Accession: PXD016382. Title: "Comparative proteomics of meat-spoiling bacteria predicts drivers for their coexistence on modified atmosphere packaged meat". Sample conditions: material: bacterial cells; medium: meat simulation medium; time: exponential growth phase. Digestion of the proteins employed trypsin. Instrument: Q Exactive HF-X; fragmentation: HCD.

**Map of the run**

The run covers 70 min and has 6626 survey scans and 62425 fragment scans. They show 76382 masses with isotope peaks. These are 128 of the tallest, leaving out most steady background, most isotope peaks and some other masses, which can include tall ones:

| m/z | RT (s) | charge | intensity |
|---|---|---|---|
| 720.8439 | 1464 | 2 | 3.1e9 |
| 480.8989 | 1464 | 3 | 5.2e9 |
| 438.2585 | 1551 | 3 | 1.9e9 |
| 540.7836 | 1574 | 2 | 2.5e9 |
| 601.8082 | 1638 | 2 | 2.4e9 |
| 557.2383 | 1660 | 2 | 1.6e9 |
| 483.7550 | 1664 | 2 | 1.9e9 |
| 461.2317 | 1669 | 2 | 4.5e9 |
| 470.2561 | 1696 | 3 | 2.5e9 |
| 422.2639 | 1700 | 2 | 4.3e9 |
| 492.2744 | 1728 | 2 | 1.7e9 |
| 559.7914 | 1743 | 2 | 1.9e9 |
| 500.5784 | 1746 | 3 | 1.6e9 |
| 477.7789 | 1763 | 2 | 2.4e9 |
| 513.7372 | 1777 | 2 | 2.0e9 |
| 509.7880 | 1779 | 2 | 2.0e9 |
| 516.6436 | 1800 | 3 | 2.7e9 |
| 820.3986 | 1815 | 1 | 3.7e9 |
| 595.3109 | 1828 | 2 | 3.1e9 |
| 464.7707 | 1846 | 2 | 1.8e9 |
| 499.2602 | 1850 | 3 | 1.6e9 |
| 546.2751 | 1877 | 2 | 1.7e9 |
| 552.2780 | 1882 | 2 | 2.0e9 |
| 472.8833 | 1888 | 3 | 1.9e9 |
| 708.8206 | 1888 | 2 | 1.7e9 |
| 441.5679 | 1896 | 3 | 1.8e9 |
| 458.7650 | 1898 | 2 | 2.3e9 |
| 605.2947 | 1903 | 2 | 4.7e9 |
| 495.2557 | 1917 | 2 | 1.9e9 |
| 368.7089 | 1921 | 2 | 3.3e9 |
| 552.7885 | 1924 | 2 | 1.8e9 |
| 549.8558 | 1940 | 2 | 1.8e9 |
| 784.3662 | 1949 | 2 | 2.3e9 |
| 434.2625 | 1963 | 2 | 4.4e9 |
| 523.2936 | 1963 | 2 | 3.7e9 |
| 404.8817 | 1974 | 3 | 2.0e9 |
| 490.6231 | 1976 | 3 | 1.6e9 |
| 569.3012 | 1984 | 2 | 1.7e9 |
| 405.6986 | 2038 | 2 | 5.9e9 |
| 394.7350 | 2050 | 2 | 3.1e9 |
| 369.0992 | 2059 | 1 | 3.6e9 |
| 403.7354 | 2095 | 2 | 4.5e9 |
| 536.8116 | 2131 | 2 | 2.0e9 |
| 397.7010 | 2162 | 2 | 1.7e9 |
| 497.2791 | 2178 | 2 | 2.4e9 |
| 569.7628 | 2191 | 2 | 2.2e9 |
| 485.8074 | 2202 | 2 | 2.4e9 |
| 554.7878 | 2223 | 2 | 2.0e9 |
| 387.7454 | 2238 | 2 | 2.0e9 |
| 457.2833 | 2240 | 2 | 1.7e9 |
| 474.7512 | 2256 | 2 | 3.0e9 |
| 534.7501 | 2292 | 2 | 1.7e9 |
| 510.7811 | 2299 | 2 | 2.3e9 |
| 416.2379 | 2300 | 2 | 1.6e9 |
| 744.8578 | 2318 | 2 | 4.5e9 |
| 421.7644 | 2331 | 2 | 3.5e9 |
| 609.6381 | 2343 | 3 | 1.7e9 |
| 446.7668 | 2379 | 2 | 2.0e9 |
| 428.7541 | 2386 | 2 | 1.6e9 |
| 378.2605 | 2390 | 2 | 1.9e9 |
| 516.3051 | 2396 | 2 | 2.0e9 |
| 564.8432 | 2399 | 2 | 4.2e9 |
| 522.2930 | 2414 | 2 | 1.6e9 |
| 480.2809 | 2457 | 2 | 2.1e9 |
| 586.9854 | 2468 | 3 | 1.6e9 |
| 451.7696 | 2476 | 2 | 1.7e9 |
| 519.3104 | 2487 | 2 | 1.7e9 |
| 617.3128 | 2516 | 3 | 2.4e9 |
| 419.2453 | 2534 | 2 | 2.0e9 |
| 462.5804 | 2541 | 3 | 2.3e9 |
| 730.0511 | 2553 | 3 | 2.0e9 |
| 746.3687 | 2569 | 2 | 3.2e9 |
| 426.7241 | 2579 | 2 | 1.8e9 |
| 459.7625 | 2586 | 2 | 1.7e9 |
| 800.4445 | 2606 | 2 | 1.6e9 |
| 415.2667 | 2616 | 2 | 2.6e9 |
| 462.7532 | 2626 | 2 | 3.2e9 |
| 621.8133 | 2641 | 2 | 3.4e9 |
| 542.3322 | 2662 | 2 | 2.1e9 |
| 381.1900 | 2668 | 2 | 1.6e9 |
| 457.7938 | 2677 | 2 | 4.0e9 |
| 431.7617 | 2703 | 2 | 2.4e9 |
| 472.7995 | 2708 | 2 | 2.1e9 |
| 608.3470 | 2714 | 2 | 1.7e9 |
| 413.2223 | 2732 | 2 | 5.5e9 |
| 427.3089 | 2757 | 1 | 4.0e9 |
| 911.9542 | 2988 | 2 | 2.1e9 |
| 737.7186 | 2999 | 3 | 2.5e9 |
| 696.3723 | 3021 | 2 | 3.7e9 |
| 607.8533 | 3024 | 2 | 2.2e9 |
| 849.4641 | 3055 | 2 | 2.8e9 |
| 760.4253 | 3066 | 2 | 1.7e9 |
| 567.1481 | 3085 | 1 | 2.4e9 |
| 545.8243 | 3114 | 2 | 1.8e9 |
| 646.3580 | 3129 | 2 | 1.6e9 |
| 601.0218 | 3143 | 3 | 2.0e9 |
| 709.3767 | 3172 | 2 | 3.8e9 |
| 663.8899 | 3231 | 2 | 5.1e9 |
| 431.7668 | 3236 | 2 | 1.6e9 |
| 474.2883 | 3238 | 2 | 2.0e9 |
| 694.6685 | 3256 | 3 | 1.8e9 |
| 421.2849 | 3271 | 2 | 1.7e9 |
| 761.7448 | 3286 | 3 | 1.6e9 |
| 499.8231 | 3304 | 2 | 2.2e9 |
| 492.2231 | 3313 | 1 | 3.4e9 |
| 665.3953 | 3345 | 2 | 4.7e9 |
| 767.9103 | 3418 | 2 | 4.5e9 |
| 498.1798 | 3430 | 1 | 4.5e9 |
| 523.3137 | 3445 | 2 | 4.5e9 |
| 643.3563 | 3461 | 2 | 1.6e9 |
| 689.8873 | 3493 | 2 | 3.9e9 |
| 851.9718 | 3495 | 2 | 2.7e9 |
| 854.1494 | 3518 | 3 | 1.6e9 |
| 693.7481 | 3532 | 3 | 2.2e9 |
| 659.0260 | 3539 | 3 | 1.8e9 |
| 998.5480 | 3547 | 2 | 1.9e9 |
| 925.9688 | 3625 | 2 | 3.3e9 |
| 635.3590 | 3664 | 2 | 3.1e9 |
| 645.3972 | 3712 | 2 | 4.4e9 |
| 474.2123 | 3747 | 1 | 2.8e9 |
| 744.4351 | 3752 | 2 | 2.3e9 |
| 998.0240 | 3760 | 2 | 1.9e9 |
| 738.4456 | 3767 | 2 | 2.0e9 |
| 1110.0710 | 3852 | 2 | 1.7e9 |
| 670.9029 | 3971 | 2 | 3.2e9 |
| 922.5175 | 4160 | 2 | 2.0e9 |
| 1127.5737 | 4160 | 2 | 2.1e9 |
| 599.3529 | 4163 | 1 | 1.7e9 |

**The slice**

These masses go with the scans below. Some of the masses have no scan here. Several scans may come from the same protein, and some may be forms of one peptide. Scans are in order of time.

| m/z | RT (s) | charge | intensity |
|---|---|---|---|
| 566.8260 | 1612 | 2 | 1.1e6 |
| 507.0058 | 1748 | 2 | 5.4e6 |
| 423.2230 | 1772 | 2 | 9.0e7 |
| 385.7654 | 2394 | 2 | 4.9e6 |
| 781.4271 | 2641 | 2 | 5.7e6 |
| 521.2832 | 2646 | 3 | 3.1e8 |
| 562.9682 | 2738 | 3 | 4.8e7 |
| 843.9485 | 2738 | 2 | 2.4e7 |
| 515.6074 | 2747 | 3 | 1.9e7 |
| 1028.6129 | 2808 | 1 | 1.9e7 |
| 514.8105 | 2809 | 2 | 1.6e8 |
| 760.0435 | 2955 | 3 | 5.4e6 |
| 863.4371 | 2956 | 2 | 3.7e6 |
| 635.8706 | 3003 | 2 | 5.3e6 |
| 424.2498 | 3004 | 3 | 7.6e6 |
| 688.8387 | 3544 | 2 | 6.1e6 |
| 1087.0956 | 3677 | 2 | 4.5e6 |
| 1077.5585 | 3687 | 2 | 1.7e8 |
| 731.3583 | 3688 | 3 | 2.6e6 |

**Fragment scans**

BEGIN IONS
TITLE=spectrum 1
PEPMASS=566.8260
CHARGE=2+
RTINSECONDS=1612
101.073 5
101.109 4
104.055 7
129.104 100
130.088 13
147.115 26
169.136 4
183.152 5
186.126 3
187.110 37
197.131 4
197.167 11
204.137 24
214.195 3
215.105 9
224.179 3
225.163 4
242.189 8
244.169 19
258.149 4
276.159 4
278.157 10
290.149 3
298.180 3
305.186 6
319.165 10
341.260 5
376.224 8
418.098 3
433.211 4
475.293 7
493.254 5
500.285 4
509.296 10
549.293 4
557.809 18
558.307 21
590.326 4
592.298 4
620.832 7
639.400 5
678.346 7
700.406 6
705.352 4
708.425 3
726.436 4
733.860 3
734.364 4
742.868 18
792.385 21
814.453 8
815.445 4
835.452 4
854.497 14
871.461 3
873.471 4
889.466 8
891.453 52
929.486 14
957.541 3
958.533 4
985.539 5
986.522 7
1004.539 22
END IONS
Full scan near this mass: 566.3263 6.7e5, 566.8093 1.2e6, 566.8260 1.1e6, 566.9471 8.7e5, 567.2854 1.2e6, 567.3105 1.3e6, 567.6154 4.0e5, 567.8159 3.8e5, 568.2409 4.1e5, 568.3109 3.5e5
Candidate peptides:
* KIVSDDVAGTK - probable
From: Glutamine--fructose-6-phosphate aminotransferase [isomerizing] (glmS, A0AAW9JYT9)
Explained peaks:
147.115: y(1)
305.186: y(3)
376.224: y(4)
475.293: y(5)
590.326: y(6)
705.352: y(7)
792.385: y(8)
891.453: y(9)
1004.539: y(10)
242.189: b(2)
341.260: b(3)
986.522: b(10)
129.104: y(1)-H2O
130.088: y(1)-NH3
224.179: b(2)-H2O
225.163: b(2)-NH3
101.109: a(1)
214.195: a(2)
958.533: a(10)
558.307: prec-NH3++

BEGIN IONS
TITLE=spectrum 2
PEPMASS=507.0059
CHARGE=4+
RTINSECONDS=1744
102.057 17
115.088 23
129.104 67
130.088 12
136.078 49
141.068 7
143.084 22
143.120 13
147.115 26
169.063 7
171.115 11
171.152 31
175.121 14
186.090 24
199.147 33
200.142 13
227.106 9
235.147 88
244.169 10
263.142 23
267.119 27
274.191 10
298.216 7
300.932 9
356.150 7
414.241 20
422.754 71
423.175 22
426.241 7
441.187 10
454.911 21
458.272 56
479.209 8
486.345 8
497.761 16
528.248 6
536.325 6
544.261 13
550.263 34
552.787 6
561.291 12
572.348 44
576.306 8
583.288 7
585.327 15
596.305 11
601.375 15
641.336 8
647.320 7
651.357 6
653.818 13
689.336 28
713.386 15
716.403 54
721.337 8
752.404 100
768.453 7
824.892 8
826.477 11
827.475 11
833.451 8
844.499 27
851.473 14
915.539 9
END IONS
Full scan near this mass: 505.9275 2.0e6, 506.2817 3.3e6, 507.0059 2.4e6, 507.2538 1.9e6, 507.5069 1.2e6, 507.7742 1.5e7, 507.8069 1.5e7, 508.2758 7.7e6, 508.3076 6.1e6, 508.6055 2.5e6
Candidate peptides: unassigned

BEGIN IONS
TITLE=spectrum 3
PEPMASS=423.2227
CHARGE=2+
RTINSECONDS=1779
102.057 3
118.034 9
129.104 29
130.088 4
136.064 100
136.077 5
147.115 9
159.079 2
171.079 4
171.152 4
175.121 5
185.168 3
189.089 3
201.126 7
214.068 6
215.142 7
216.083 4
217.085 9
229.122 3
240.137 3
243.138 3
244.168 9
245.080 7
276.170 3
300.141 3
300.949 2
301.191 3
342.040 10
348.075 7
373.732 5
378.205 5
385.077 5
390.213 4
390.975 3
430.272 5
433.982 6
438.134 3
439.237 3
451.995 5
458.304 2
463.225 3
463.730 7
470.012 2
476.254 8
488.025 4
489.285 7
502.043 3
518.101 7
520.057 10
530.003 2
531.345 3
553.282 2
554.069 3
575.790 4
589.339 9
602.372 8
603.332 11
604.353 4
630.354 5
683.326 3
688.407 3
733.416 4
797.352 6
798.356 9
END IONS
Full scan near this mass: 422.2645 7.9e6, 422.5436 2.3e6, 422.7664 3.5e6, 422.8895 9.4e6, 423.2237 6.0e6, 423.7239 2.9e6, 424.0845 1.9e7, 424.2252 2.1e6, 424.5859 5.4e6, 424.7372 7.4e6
Candidate peptides: none found

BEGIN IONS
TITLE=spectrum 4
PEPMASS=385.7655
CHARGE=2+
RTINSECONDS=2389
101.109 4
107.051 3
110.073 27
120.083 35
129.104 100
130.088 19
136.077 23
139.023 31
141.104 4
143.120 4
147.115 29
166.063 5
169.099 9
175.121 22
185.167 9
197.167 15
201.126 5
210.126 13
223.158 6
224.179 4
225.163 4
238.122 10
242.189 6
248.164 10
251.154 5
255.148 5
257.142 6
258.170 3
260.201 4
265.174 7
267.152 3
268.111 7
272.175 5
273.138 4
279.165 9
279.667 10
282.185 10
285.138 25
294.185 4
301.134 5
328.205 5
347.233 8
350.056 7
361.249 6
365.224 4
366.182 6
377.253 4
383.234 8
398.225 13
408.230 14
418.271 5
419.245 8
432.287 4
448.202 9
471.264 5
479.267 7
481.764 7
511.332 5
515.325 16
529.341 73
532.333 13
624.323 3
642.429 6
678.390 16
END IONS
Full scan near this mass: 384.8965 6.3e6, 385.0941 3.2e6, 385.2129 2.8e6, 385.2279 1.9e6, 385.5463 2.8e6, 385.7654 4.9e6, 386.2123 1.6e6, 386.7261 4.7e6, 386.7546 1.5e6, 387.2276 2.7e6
Candidate peptides:
* KAPLTLK - uncertain
From: Uncharacterized protein (Q3SAX4), if the peptide is right
Explained peaks:
147.115: y(1)
260.201: y(2)
361.249: y(3)
642.429: y(6)
511.332: b(5)
129.104: y(1)-H2O
130.088: y(1)-NH3
242.189: y(2)-H2O
101.109: a(1)
377.253: prec-NH3++

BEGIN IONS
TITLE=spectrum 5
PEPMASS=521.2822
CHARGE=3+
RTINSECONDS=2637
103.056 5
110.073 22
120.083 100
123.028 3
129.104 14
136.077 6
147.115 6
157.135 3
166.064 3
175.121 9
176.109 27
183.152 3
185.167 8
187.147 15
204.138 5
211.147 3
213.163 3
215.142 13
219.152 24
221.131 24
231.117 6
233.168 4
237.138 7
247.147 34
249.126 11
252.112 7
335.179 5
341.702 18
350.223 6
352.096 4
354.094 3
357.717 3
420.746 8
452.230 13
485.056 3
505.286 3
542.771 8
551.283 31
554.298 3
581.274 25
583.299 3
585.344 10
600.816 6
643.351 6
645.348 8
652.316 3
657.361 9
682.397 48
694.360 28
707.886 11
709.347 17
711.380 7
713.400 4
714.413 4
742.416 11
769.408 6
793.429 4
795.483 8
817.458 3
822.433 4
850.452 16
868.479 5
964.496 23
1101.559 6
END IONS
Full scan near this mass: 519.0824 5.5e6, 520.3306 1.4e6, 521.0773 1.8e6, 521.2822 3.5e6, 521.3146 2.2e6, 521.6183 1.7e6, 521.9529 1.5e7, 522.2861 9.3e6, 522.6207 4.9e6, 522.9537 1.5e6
Candidate peptides:
* FTLVHNGVIENYR - secure
From: Glutamine--fructose-6-phosphate aminotransferase [isomerizing] (glmS, A0AAW9JYT9)
Explained peaks:
175.121: y(1)
452.230: y(3)
581.274: y(4)
694.360: y(5)
793.429: y(6)
850.452: y(7)
964.496: y(8)
1101.559: y(9)
551.283: y(9)++
600.816: y(10)++
657.361: y(11)++
707.886: y(12)++
249.126: b(2)
769.408: b(7)
868.479: b(8)
542.771: y(9)-NH3++
231.117: b(2)-H2O
221.131: a(2)
185.167: LV-CO internal
187.147: TL-CO internal
213.163: LV internal
215.142: TL internal
237.138: VH internal
252.112: HN internal
350.223: LVH internal
110.073: immonium H
120.083: immonium F
136.077: immonium Y
Probable co-eluting peptide: SKQEIGVIGMAVM[+15.9949]GK [z=3] - y(1) 147.115, y(2) 204.138, b(6) 643.351, y(7) 709.347, b(7) 742.416, y(8) 822.433

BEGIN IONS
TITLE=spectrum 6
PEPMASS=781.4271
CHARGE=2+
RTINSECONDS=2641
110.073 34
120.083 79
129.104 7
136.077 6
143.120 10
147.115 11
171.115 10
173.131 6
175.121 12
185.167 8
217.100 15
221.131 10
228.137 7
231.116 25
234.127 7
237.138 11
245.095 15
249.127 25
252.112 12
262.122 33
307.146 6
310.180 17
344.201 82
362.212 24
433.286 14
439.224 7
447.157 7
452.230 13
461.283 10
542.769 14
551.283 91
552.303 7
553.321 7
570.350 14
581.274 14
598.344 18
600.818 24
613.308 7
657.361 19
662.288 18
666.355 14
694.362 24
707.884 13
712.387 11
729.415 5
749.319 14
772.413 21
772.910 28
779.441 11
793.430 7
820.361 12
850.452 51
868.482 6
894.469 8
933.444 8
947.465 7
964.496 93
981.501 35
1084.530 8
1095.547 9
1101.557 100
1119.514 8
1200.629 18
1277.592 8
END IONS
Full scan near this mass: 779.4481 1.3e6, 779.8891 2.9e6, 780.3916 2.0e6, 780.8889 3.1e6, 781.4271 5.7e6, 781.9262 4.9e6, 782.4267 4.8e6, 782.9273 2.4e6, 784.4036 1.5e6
Same neutral mass as scan 5, at another charge and at about the same time. The peaks in common include that scan's y(6), y(7), y(8), y(9), y(9)++, y(10)++, y(11)++ and y(12)++.
Candidate peptides:
* FTLVHNGVIENYR - probable
From: Glutamine--fructose-6-phosphate aminotransferase [isomerizing] (glmS, A0AAW9JYT9)
Explained peaks:
175.121: y(1)
452.230: y(3)
581.274: y(4)
694.362: y(5)
793.430: y(6)
850.452: y(7)
964.496: y(8)
1101.557: y(9)
551.283: y(9)++
1200.629: y(10)
600.818: y(10)++
657.361: y(11)++
707.884: y(12)++
249.127: b(2)
362.212: b(3)
461.283: b(4)
598.344: b(5)
712.387: b(6)
868.482: b(8)
947.465: y(8)-NH3
1084.530: y(9)-NH3
542.769: y(9)-NH3++
231.116: b(2)-H2O
344.201: b(3)-H2O
221.131: a(2)
433.286: a(4)
570.350: a(5)
772.413: prec-H2O++
772.910: prec-NH3++
237.138: VH internal
252.112: HN internal
110.073: immonium H
120.083: immonium F
136.077: immonium Y

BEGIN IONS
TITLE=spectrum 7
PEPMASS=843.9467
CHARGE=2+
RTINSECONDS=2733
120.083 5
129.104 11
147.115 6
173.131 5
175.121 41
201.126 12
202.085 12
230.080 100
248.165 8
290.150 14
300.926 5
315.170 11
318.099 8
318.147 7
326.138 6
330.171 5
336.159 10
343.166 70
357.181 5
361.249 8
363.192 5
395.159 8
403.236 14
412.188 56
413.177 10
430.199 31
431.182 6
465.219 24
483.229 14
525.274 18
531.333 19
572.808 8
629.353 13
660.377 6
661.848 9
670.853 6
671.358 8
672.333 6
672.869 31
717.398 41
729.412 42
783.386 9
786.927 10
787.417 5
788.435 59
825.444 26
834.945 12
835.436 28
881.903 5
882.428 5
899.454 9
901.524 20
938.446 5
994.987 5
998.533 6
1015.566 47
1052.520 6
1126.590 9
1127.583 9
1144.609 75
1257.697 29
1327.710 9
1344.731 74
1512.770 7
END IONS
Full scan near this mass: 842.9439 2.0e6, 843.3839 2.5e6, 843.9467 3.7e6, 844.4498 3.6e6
Candidate peptides:
* NDISIENLAGEKIDR - secure
From: Glutamine--fructose-6-phosphate aminotransferase [isomerizing] (glmS, A0AAW9JYT9)
Explained peaks:
175.121: y(1)
290.150: y(2)
403.236: y(3)
531.333: y(4)
660.377: y(5)
717.398: y(6)
788.435: y(7)
901.524: y(8)
1015.566: y(9)
1144.609: y(10)
572.808: y(10)++
1257.697: y(11)
629.353: y(11)++
1344.731: y(12)
672.869: y(12)++
729.412: y(13)++
786.927: y(14)++
230.080: b(2)
343.166: b(3)
430.199: b(4)
672.333: b(6)
899.454: b(8)
1512.770: b(14)
998.533: y(9)-NH3
1127.583: y(10)-NH3
1327.710: y(12)-NH3
326.138: b(3)-NH3
412.188: b(4)-H2O
413.177: b(4)-NH3
525.274: b(5)-H2O
882.428: b(8)-NH3
202.085: a(2)
315.170: a(3)
834.945: prec-H2O++
835.436: prec-NH3++
173.131: IS-CO internal
201.126: IS internal
330.171: SIE internal
357.181: IEN internal

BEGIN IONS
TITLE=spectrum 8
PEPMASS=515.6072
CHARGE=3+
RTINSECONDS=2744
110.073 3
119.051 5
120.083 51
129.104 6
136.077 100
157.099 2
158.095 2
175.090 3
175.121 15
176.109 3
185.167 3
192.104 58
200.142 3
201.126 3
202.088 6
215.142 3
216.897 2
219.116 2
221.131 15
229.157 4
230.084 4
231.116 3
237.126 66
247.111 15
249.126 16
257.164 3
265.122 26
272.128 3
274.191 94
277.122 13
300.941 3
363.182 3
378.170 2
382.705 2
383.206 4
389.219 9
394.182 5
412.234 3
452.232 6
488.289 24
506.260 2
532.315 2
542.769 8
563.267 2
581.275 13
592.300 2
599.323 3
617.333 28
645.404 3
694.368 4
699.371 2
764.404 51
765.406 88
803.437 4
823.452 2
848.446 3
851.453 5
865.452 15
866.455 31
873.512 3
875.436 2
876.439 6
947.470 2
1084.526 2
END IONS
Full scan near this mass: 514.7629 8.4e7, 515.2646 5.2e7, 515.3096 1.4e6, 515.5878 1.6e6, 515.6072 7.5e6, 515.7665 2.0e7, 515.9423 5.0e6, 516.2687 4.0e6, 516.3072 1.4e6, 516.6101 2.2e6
Against scan 5, the neutral mass is about 17.02 Da lighter. Shared peaks include that scan's b(2), y(1), y(3) and y(4). Moved by the same mass, divided by the ion's charge: scan 5's b(8) to 851.453, y(8) to 947.470, y(9) to 1084.526, y(9)++ to 542.769, y(10)++ to 592.300.
Candidate peptides:
* FTLVHN[-17.0265]GVIENYR - favoured
From: Glutamine--fructose-6-phosphate aminotransferase [isomerizing] (glmS, A0AAW9JYT9), if the peptide is right
Explained peaks:
175.121: y(1)
452.232: y(3)
581.275: y(4)
947.470: y(8)
1084.526: y(9)
542.769: y(9)++
592.300: y(10)++
699.371: y(12)++
249.126: b(2)
851.453: b(8)
158.095: y(1)-NH3
563.267: y(4)-H2O
231.116: b(2)-H2O
221.131: a(2)
823.452: a(8)
110.073: immonium H
120.083: immonium F
136.077: immonium Y

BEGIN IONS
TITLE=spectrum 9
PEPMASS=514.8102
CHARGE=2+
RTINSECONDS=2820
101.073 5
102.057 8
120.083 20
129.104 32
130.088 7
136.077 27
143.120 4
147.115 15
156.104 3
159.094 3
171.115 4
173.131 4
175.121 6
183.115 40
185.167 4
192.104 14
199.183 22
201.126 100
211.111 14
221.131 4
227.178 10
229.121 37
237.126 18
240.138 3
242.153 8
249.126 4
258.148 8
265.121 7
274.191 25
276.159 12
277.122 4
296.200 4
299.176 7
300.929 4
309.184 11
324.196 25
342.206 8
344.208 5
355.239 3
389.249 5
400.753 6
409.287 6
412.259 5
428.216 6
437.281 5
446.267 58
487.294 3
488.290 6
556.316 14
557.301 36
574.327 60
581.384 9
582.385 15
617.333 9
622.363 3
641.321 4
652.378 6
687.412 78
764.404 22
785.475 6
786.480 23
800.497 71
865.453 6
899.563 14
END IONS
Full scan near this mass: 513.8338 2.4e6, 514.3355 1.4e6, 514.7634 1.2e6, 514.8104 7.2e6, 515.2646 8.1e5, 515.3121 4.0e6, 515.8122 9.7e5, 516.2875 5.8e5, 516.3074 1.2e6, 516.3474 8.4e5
Candidate peptides:
* EVLLQGLEK - secure
From: Glutamine--fructose-6-phosphate aminotransferase [isomerizing] (glmS, A0AAW9JYT9)
Explained peaks:
147.115: y(1)
276.159: y(2)
446.267: y(4)
574.327: y(5)
687.412: y(6)
344.208: y(6)++
800.497: y(7)
400.753: y(7)++
899.563: y(8)
229.121: b(2)
342.206: b(3)
129.104: y(1)-H2O
130.088: y(1)-NH3
258.148: y(2)-H2O
556.316: y(5)-H2O
557.301: y(5)-NH3
211.111: b(2)-H2O
324.196: b(3)-H2O
437.281: b(4)-H2O
622.363: b(6)-H2O
102.057: a(1)
201.126: a(2)
143.120: GL-CO internal
171.115: GL internal
199.183: LL-CO internal
227.178: LL internal
242.153: LQ internal
299.176: LQG internal
355.239: LLQ internal
412.259: LLQG internal
428.216: QGLE internal
101.073: immonium Q
Probable co-eluting peptide: YTFEVDVR [z=2] - y(1) 175.121, b(2) 265.121, y(2) 274.191, y(4) 488.290, y(5) 617.333, y(6) 764.404, y(7) 865.453

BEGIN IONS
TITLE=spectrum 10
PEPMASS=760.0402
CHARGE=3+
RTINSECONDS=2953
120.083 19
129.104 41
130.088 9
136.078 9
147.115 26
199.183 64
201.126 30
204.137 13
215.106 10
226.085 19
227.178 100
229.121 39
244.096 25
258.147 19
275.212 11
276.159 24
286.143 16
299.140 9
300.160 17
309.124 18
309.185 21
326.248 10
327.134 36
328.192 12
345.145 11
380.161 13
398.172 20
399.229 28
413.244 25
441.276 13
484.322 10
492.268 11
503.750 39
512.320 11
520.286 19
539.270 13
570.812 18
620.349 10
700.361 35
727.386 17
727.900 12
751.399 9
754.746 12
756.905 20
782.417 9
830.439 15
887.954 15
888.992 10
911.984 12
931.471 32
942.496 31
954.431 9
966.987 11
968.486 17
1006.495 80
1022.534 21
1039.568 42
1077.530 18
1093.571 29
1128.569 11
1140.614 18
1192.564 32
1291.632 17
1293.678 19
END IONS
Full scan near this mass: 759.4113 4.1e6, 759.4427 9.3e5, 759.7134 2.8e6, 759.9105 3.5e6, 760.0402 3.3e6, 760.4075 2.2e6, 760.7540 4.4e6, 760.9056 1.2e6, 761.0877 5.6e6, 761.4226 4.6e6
Candidate peptides:
* ENTASDFLC[+57.0215]VTPGIRPAGDEK picked at isotope +1 - secure
From: Orotidine 5'-phosphate decarboxylase (pyrF, A0AAW9JWQ0)
Explained peaks:
147.115: y(1)
276.159: y(2)
1039.568: y(10)
520.286: y(10)++
1140.614: y(11)
570.812: y(11)++
620.349: y(12)++
700.361: y(13)++
756.905: y(14)++
830.439: y(15)++
887.954: y(16)++
931.471: y(17)++
966.987: y(18)++
244.096: b(2)
345.145: b(3)
129.104: y(1)-H2O
130.088: y(1)-NH3
258.147: y(2)-H2O
1022.534: y(10)-NH3
226.085: b(2)-H2O
327.134: b(3)-H2O
398.172: b(4)-H2O
120.083: immonium F

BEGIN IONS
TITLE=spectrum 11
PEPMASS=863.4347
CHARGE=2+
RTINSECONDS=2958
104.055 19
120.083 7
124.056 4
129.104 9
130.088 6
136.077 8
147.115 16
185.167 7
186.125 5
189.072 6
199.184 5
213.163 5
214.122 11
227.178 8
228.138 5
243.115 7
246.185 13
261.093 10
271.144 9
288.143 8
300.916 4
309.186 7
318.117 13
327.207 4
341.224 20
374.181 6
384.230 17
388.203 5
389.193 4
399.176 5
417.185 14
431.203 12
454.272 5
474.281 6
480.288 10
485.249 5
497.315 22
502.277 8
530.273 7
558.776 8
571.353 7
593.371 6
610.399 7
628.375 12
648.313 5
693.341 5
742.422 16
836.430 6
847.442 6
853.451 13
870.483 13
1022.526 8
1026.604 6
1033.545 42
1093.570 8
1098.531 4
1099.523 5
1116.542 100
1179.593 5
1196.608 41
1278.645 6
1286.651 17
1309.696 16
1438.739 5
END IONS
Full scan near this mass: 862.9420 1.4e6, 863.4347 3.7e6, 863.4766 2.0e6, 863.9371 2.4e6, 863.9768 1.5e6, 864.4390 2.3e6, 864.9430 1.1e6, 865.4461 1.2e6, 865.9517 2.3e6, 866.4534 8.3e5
Candidate peptides:
* VGMELYYQNGPEVVK - probable
From: Orotidine 5'-phosphate decarboxylase (pyrF, A0AAW9JWQ0)
Explained peaks:
147.115: y(1)
246.185: y(2)
571.353: y(5)
628.375: y(6)
742.422: y(7)
870.483: y(8)
1033.545: y(9)
1196.608: y(10)
1309.696: y(11)
1438.739: y(12)
288.143: b(3)
417.185: b(4)
530.273: b(5)
693.341: b(6)
130.088: y(1)-NH3
853.451: y(8)-NH3
1179.593: y(10)-NH3
399.176: b(4)-H2O
129.104: a(2)
389.193: a(4)
502.277: a(5)
318.117: GME internal
374.181: MEL internal
431.203: GMEL internal
104.055: immonium M
136.077: immonium Y
Probable co-eluting peptide: IINVGIPGDTTNGGLER [z=2] - b(2) 227.178, b(3) 341.224, b(5) 497.315, b(6) 610.399, y(8) 847.442, y(11) 1116.542, y(13) 1286.651

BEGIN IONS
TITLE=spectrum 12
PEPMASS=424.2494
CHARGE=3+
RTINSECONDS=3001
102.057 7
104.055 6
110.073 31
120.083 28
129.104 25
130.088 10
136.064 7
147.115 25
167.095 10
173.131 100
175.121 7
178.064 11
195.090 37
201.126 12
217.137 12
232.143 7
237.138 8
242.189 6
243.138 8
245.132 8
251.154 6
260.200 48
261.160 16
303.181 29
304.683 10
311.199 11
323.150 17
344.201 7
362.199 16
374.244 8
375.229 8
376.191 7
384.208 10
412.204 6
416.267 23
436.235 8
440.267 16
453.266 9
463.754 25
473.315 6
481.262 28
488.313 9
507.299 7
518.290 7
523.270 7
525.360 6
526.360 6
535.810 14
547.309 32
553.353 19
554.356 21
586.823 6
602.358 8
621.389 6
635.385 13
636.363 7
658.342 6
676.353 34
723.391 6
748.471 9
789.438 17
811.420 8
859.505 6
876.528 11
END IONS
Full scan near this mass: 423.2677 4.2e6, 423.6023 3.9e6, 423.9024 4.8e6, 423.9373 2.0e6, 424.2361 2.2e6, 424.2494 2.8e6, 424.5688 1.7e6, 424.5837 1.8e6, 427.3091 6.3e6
Candidate peptides:
* SLGHQIFLDLK - secure
From: Orotidine 5'-phosphate decarboxylase (pyrF, A0AAW9JWQ0)
Explained peaks:
147.115: y(1)
260.200: y(2)
375.229: y(3)
488.313: y(4)
635.385: y(5)
748.471: y(6)
876.528: y(7)
507.299: y(8)++
535.810: y(9)++
201.126: b(2)
523.270: b(5)
129.104: y(1)-H2O
130.088: y(1)-NH3
242.189: y(2)-H2O
859.505: y(7)-NH3
173.131: a(2)
323.150: GHQ internal
376.191: FLD internal
436.235: LGHQ internal
110.073: immonium H
120.083: immonium F
Probable co-eluting peptide: PFVHIEMLAGR [z=3] - y(1) 175.121, y(2) 232.143, b(2) 245.132, y(3) 303.181, b(3) 344.201, y(4) 416.267, b(4) 481.262, y(5) 547.309, y(6) 676.353, b(6) 723.391, y(7) 789.438

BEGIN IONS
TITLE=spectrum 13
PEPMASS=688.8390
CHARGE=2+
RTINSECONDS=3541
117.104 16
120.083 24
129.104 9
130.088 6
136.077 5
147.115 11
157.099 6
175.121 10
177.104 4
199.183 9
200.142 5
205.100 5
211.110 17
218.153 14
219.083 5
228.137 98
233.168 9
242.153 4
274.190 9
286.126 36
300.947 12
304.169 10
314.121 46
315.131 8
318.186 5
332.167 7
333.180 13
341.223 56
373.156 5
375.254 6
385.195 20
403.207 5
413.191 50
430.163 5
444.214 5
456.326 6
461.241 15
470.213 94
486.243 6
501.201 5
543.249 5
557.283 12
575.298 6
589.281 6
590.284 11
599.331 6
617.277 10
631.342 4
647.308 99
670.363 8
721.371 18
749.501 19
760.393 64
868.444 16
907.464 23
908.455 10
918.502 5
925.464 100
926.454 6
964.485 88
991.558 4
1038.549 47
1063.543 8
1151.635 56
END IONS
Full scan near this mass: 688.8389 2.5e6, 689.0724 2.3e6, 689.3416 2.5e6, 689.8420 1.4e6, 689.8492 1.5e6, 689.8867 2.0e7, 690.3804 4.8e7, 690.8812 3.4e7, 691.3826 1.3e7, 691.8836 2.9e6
Candidate peptides:
* C[+39.9949]GIVGFIGEQDAK - favoured
From: Glutamine--fructose-6-phosphate aminotransferase [isomerizing] (glmS, A0AAW9JYT9), if the peptide is right
Explained peaks:
147.115: y(1)
218.153: y(2)
333.180: y(3)
461.241: y(4)
590.284: y(5)
647.308: y(6)
760.393: y(7)
907.464: y(8)
964.485: y(9)
314.121: b(3)
413.191: b(4)
470.213: b(5)
617.277: b(6)
129.104: y(1)-H2O
130.088: y(1)-NH3
200.142: y(2)-H2O
444.214: y(4)-NH3
286.126: a(3)
385.195: a(4)
157.099: VG internal
177.104: GF-CO internal
205.100: GF internal
304.169: VGF internal
315.131: GEQ internal
318.186: GFI internal
430.163: GEQD internal
120.083: immonium F

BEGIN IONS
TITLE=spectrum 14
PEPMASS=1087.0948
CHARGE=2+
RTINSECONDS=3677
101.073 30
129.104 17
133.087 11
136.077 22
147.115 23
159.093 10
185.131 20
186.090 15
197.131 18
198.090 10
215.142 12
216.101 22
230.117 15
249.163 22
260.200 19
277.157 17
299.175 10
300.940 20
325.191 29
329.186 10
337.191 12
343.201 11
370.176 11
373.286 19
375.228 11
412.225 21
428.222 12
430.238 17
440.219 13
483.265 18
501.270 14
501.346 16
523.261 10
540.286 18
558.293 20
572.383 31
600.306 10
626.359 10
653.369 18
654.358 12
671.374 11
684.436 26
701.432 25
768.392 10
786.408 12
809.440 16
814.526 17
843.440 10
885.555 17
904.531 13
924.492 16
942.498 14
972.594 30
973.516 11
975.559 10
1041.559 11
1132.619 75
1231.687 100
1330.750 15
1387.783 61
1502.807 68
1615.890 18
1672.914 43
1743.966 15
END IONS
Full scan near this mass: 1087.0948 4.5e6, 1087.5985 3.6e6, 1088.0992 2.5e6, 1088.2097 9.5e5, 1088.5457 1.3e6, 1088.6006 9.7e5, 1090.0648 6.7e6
Candidate peptides:
* LTQSAGLDGVVC[+57.0215]SALEAQLIK - secure
From: Orotidine 5'-phosphate decarboxylase (pyrF, A0AAW9JWQ0)
Explained peaks:
147.115: y(1)
260.200: y(2)
373.286: y(3)
501.346: y(4)
572.383: y(5)
701.432: y(6)
885.555: y(8)
972.594: y(9)
1132.619: y(10)
1231.687: y(11)
1330.750: y(12)
1387.783: y(13)
1502.807: y(14)
1615.890: y(15)
1672.914: y(16)
1743.966: y(17)
215.142: b(2)
343.201: b(3)
430.238: b(4)
501.270: b(5)
558.293: b(6)
671.374: b(7)
786.408: b(8)
843.440: b(9)
942.498: b(10)
1041.559: b(11)
129.104: y(1)-H2O
197.131: b(2)-H2O
325.191: b(3)-H2O
412.225: b(4)-H2O
483.265: b(5)-H2O
540.286: b(6)-H2O
653.369: b(7)-H2O
654.358: b(7)-NH3
768.392: b(8)-H2O
924.492: b(10)-H2O
185.131: AL internal
198.090: QS-H2O internal
216.101: QS internal
230.117: TQ internal
329.186: SAGL internal
101.073: immonium Q

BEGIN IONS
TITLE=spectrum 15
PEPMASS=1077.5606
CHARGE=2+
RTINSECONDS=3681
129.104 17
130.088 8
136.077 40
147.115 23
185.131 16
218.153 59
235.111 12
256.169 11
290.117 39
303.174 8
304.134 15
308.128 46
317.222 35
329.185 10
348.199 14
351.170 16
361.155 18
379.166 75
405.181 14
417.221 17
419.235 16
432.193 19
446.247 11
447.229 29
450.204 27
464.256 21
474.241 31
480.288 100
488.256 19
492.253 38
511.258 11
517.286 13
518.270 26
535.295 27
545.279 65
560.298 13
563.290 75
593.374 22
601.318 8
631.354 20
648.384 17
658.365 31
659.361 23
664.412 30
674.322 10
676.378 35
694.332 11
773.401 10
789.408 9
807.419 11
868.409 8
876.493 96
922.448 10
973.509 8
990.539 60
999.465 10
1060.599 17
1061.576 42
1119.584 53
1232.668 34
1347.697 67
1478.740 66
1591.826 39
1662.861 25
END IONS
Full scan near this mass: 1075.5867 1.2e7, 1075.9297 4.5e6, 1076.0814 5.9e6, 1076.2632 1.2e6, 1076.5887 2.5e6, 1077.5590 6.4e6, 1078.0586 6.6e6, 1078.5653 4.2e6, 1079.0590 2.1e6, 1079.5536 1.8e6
Candidate peptides:
* GSYALALMDLENPDAIYVAK - secure
From: Glutamine--fructose-6-phosphate aminotransferase [isomerizing] (glmS, A0AAW9JYT9)
Explained peaks:
147.115: y(1)
218.153: y(2)
317.222: y(3)
480.288: y(4)
593.374: y(5)
664.412: y(6)
876.493: y(8)
990.539: y(9)
1119.584: y(10)
560.298: y(10)++
1232.668: y(11)
1347.697: y(12)
1478.740: y(13)
1591.826: y(14)
1662.861: y(15)
308.128: b(3)
379.166: b(4)
492.253: b(5)
563.290: b(6)
676.378: b(7)
807.419: b(8)
922.448: b(9)
129.104: y(1)-H2O
130.088: y(1)-NH3
973.509: y(9)-NH3
290.117: b(3)-H2O
361.155: b(4)-H2O
474.241: b(5)-H2O
545.279: b(6)-H2O
658.365: b(7)-H2O
789.408: b(8)-H2O
351.170: a(4)
464.256: a(5)
535.295: a(6)
648.384: a(7)
185.131: AL internal
235.111: YA internal
256.169: ALA internal
348.199: YAL internal
419.235: YALA internal
136.077: immonium Y

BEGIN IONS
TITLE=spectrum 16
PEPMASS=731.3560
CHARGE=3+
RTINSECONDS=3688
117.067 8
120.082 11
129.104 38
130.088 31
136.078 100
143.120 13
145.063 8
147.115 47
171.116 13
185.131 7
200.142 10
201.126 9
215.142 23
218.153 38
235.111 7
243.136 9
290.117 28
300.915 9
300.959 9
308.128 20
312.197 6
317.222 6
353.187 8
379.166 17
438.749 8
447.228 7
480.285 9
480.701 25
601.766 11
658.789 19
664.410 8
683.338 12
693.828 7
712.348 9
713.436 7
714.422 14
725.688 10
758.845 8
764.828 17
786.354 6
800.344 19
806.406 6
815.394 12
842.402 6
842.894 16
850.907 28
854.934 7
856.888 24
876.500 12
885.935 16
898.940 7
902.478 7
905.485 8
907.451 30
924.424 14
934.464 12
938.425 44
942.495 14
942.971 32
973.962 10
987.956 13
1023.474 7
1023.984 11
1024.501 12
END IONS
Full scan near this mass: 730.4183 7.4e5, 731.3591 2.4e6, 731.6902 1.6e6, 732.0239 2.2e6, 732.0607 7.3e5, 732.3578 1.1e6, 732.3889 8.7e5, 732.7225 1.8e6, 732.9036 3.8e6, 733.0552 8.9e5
Relative to scan 15, this peptide measures about 37.94 Da heavier. The peaks in common include that scan's b(3), b(4), y(1), y(2), y(3), y(4), y(6) and y(8).
Candidate peptides:
* GSYALALMDLENPDAIYVAK + a calcium ion in place of two protons (+37.947 Da) (site open) - probable
From: Glutamine--fructose-6-phosphate aminotransferase [isomerizing] (glmS, A0AAW9JYT9)
Explained peaks:
147.115: y(1)
218.153: y(2)
317.222: y(3)
480.285: y(4)
664.410: y(6)
876.500: y(8)
438.749: y(8)++
758.845: y(13)++
815.394: y(14)++
850.907: y(15)++
907.451: y(16)++
942.971: y(17)++
1024.501: y(18)++
683.338: y(18)+++
712.348: y(19)+++
145.063: b(2)
308.128: b(3)
379.166: b(4)
129.104: y(1)-H2O
130.088: y(1)-NH3
200.142: y(2)-H2O
201.126: y(2)-NH3
842.402: y(15)-NH3++
898.940: y(16)-NH3++
934.464: y(17)-NH3++
290.117: b(3)-H2O
117.067: a(2)
143.120: VA-CO internal
171.116: VA internal
185.131: AL internal
215.142: LE-CO internal
235.111: YA internal
243.136: LE internal
136.078: immonium Y

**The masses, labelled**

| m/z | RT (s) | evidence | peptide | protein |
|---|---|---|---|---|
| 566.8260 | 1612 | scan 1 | KIVSDDVAGTK | glmS |
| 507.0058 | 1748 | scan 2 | no label | - |
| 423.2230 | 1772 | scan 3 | no label | - |
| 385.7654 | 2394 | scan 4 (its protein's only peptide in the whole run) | KAPLTLK (uncertain) | Uncharacterized protein (Q3SAX4), if the peptide is right (rests on one peptide) |
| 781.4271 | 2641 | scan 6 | FTLVHNGVIENYR | glmS |
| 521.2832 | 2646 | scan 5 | FTLVHNGVIENYR | glmS |
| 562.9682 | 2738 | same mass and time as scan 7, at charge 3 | NDISIENLAGEKIDR | glmS |
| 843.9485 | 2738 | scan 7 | NDISIENLAGEKIDR | glmS |
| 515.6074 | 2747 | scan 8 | FTLVHN[-17.0265]GVIENYR (uncertain) | glmS, if the peptide is right |
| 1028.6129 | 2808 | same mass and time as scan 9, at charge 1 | EVLLQGLEK | glmS |
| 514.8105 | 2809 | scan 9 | EVLLQGLEK | glmS |
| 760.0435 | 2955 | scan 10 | ENTASDFLC[+57.0215]VTPGIRPAGDEK picked at isotope +1 | pyrF |
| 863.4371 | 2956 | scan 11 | VGMELYYQNGPEVVK | pyrF |
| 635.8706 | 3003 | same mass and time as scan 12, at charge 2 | SLGHQIFLDLK | pyrF |
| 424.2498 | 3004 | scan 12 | SLGHQIFLDLK | pyrF |
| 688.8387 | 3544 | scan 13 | C[+39.9949]GIVGFIGEQDAK (uncertain) | glmS, if the peptide is right |
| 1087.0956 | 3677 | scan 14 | LTQSAGLDGVVC[+57.0215]SALEAQLIK | pyrF |
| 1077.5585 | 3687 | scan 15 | GSYALALMDLENPDAIYVAK | glmS |
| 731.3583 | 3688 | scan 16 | GSYALALMDLENPDAIYVAK, carrying a calcium ion in place of two protons (+37.947 Da) at an undetermined site | glmS |

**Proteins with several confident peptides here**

- Scans 1, 5, 6, 7, 9, 15 and 16: 5 peptides of Glutamine--fructose-6-phosphate aminotransferase [isomerizing] (glmS, A0AAW9JYT9). These scans cover residues 15-23, 57-67, 95-107, 156-175 and 219-233 of its 602 residues. Scans 8 and 13 may belong here too.
- Scans 10, 11, 12 and 14: 4 peptides of Orotidine 5'-phosphate decarboxylase (pyrF, A0AAW9JWQ0). These scans cover residues 33-47, 51-61 and 149-190 of its 238 residues.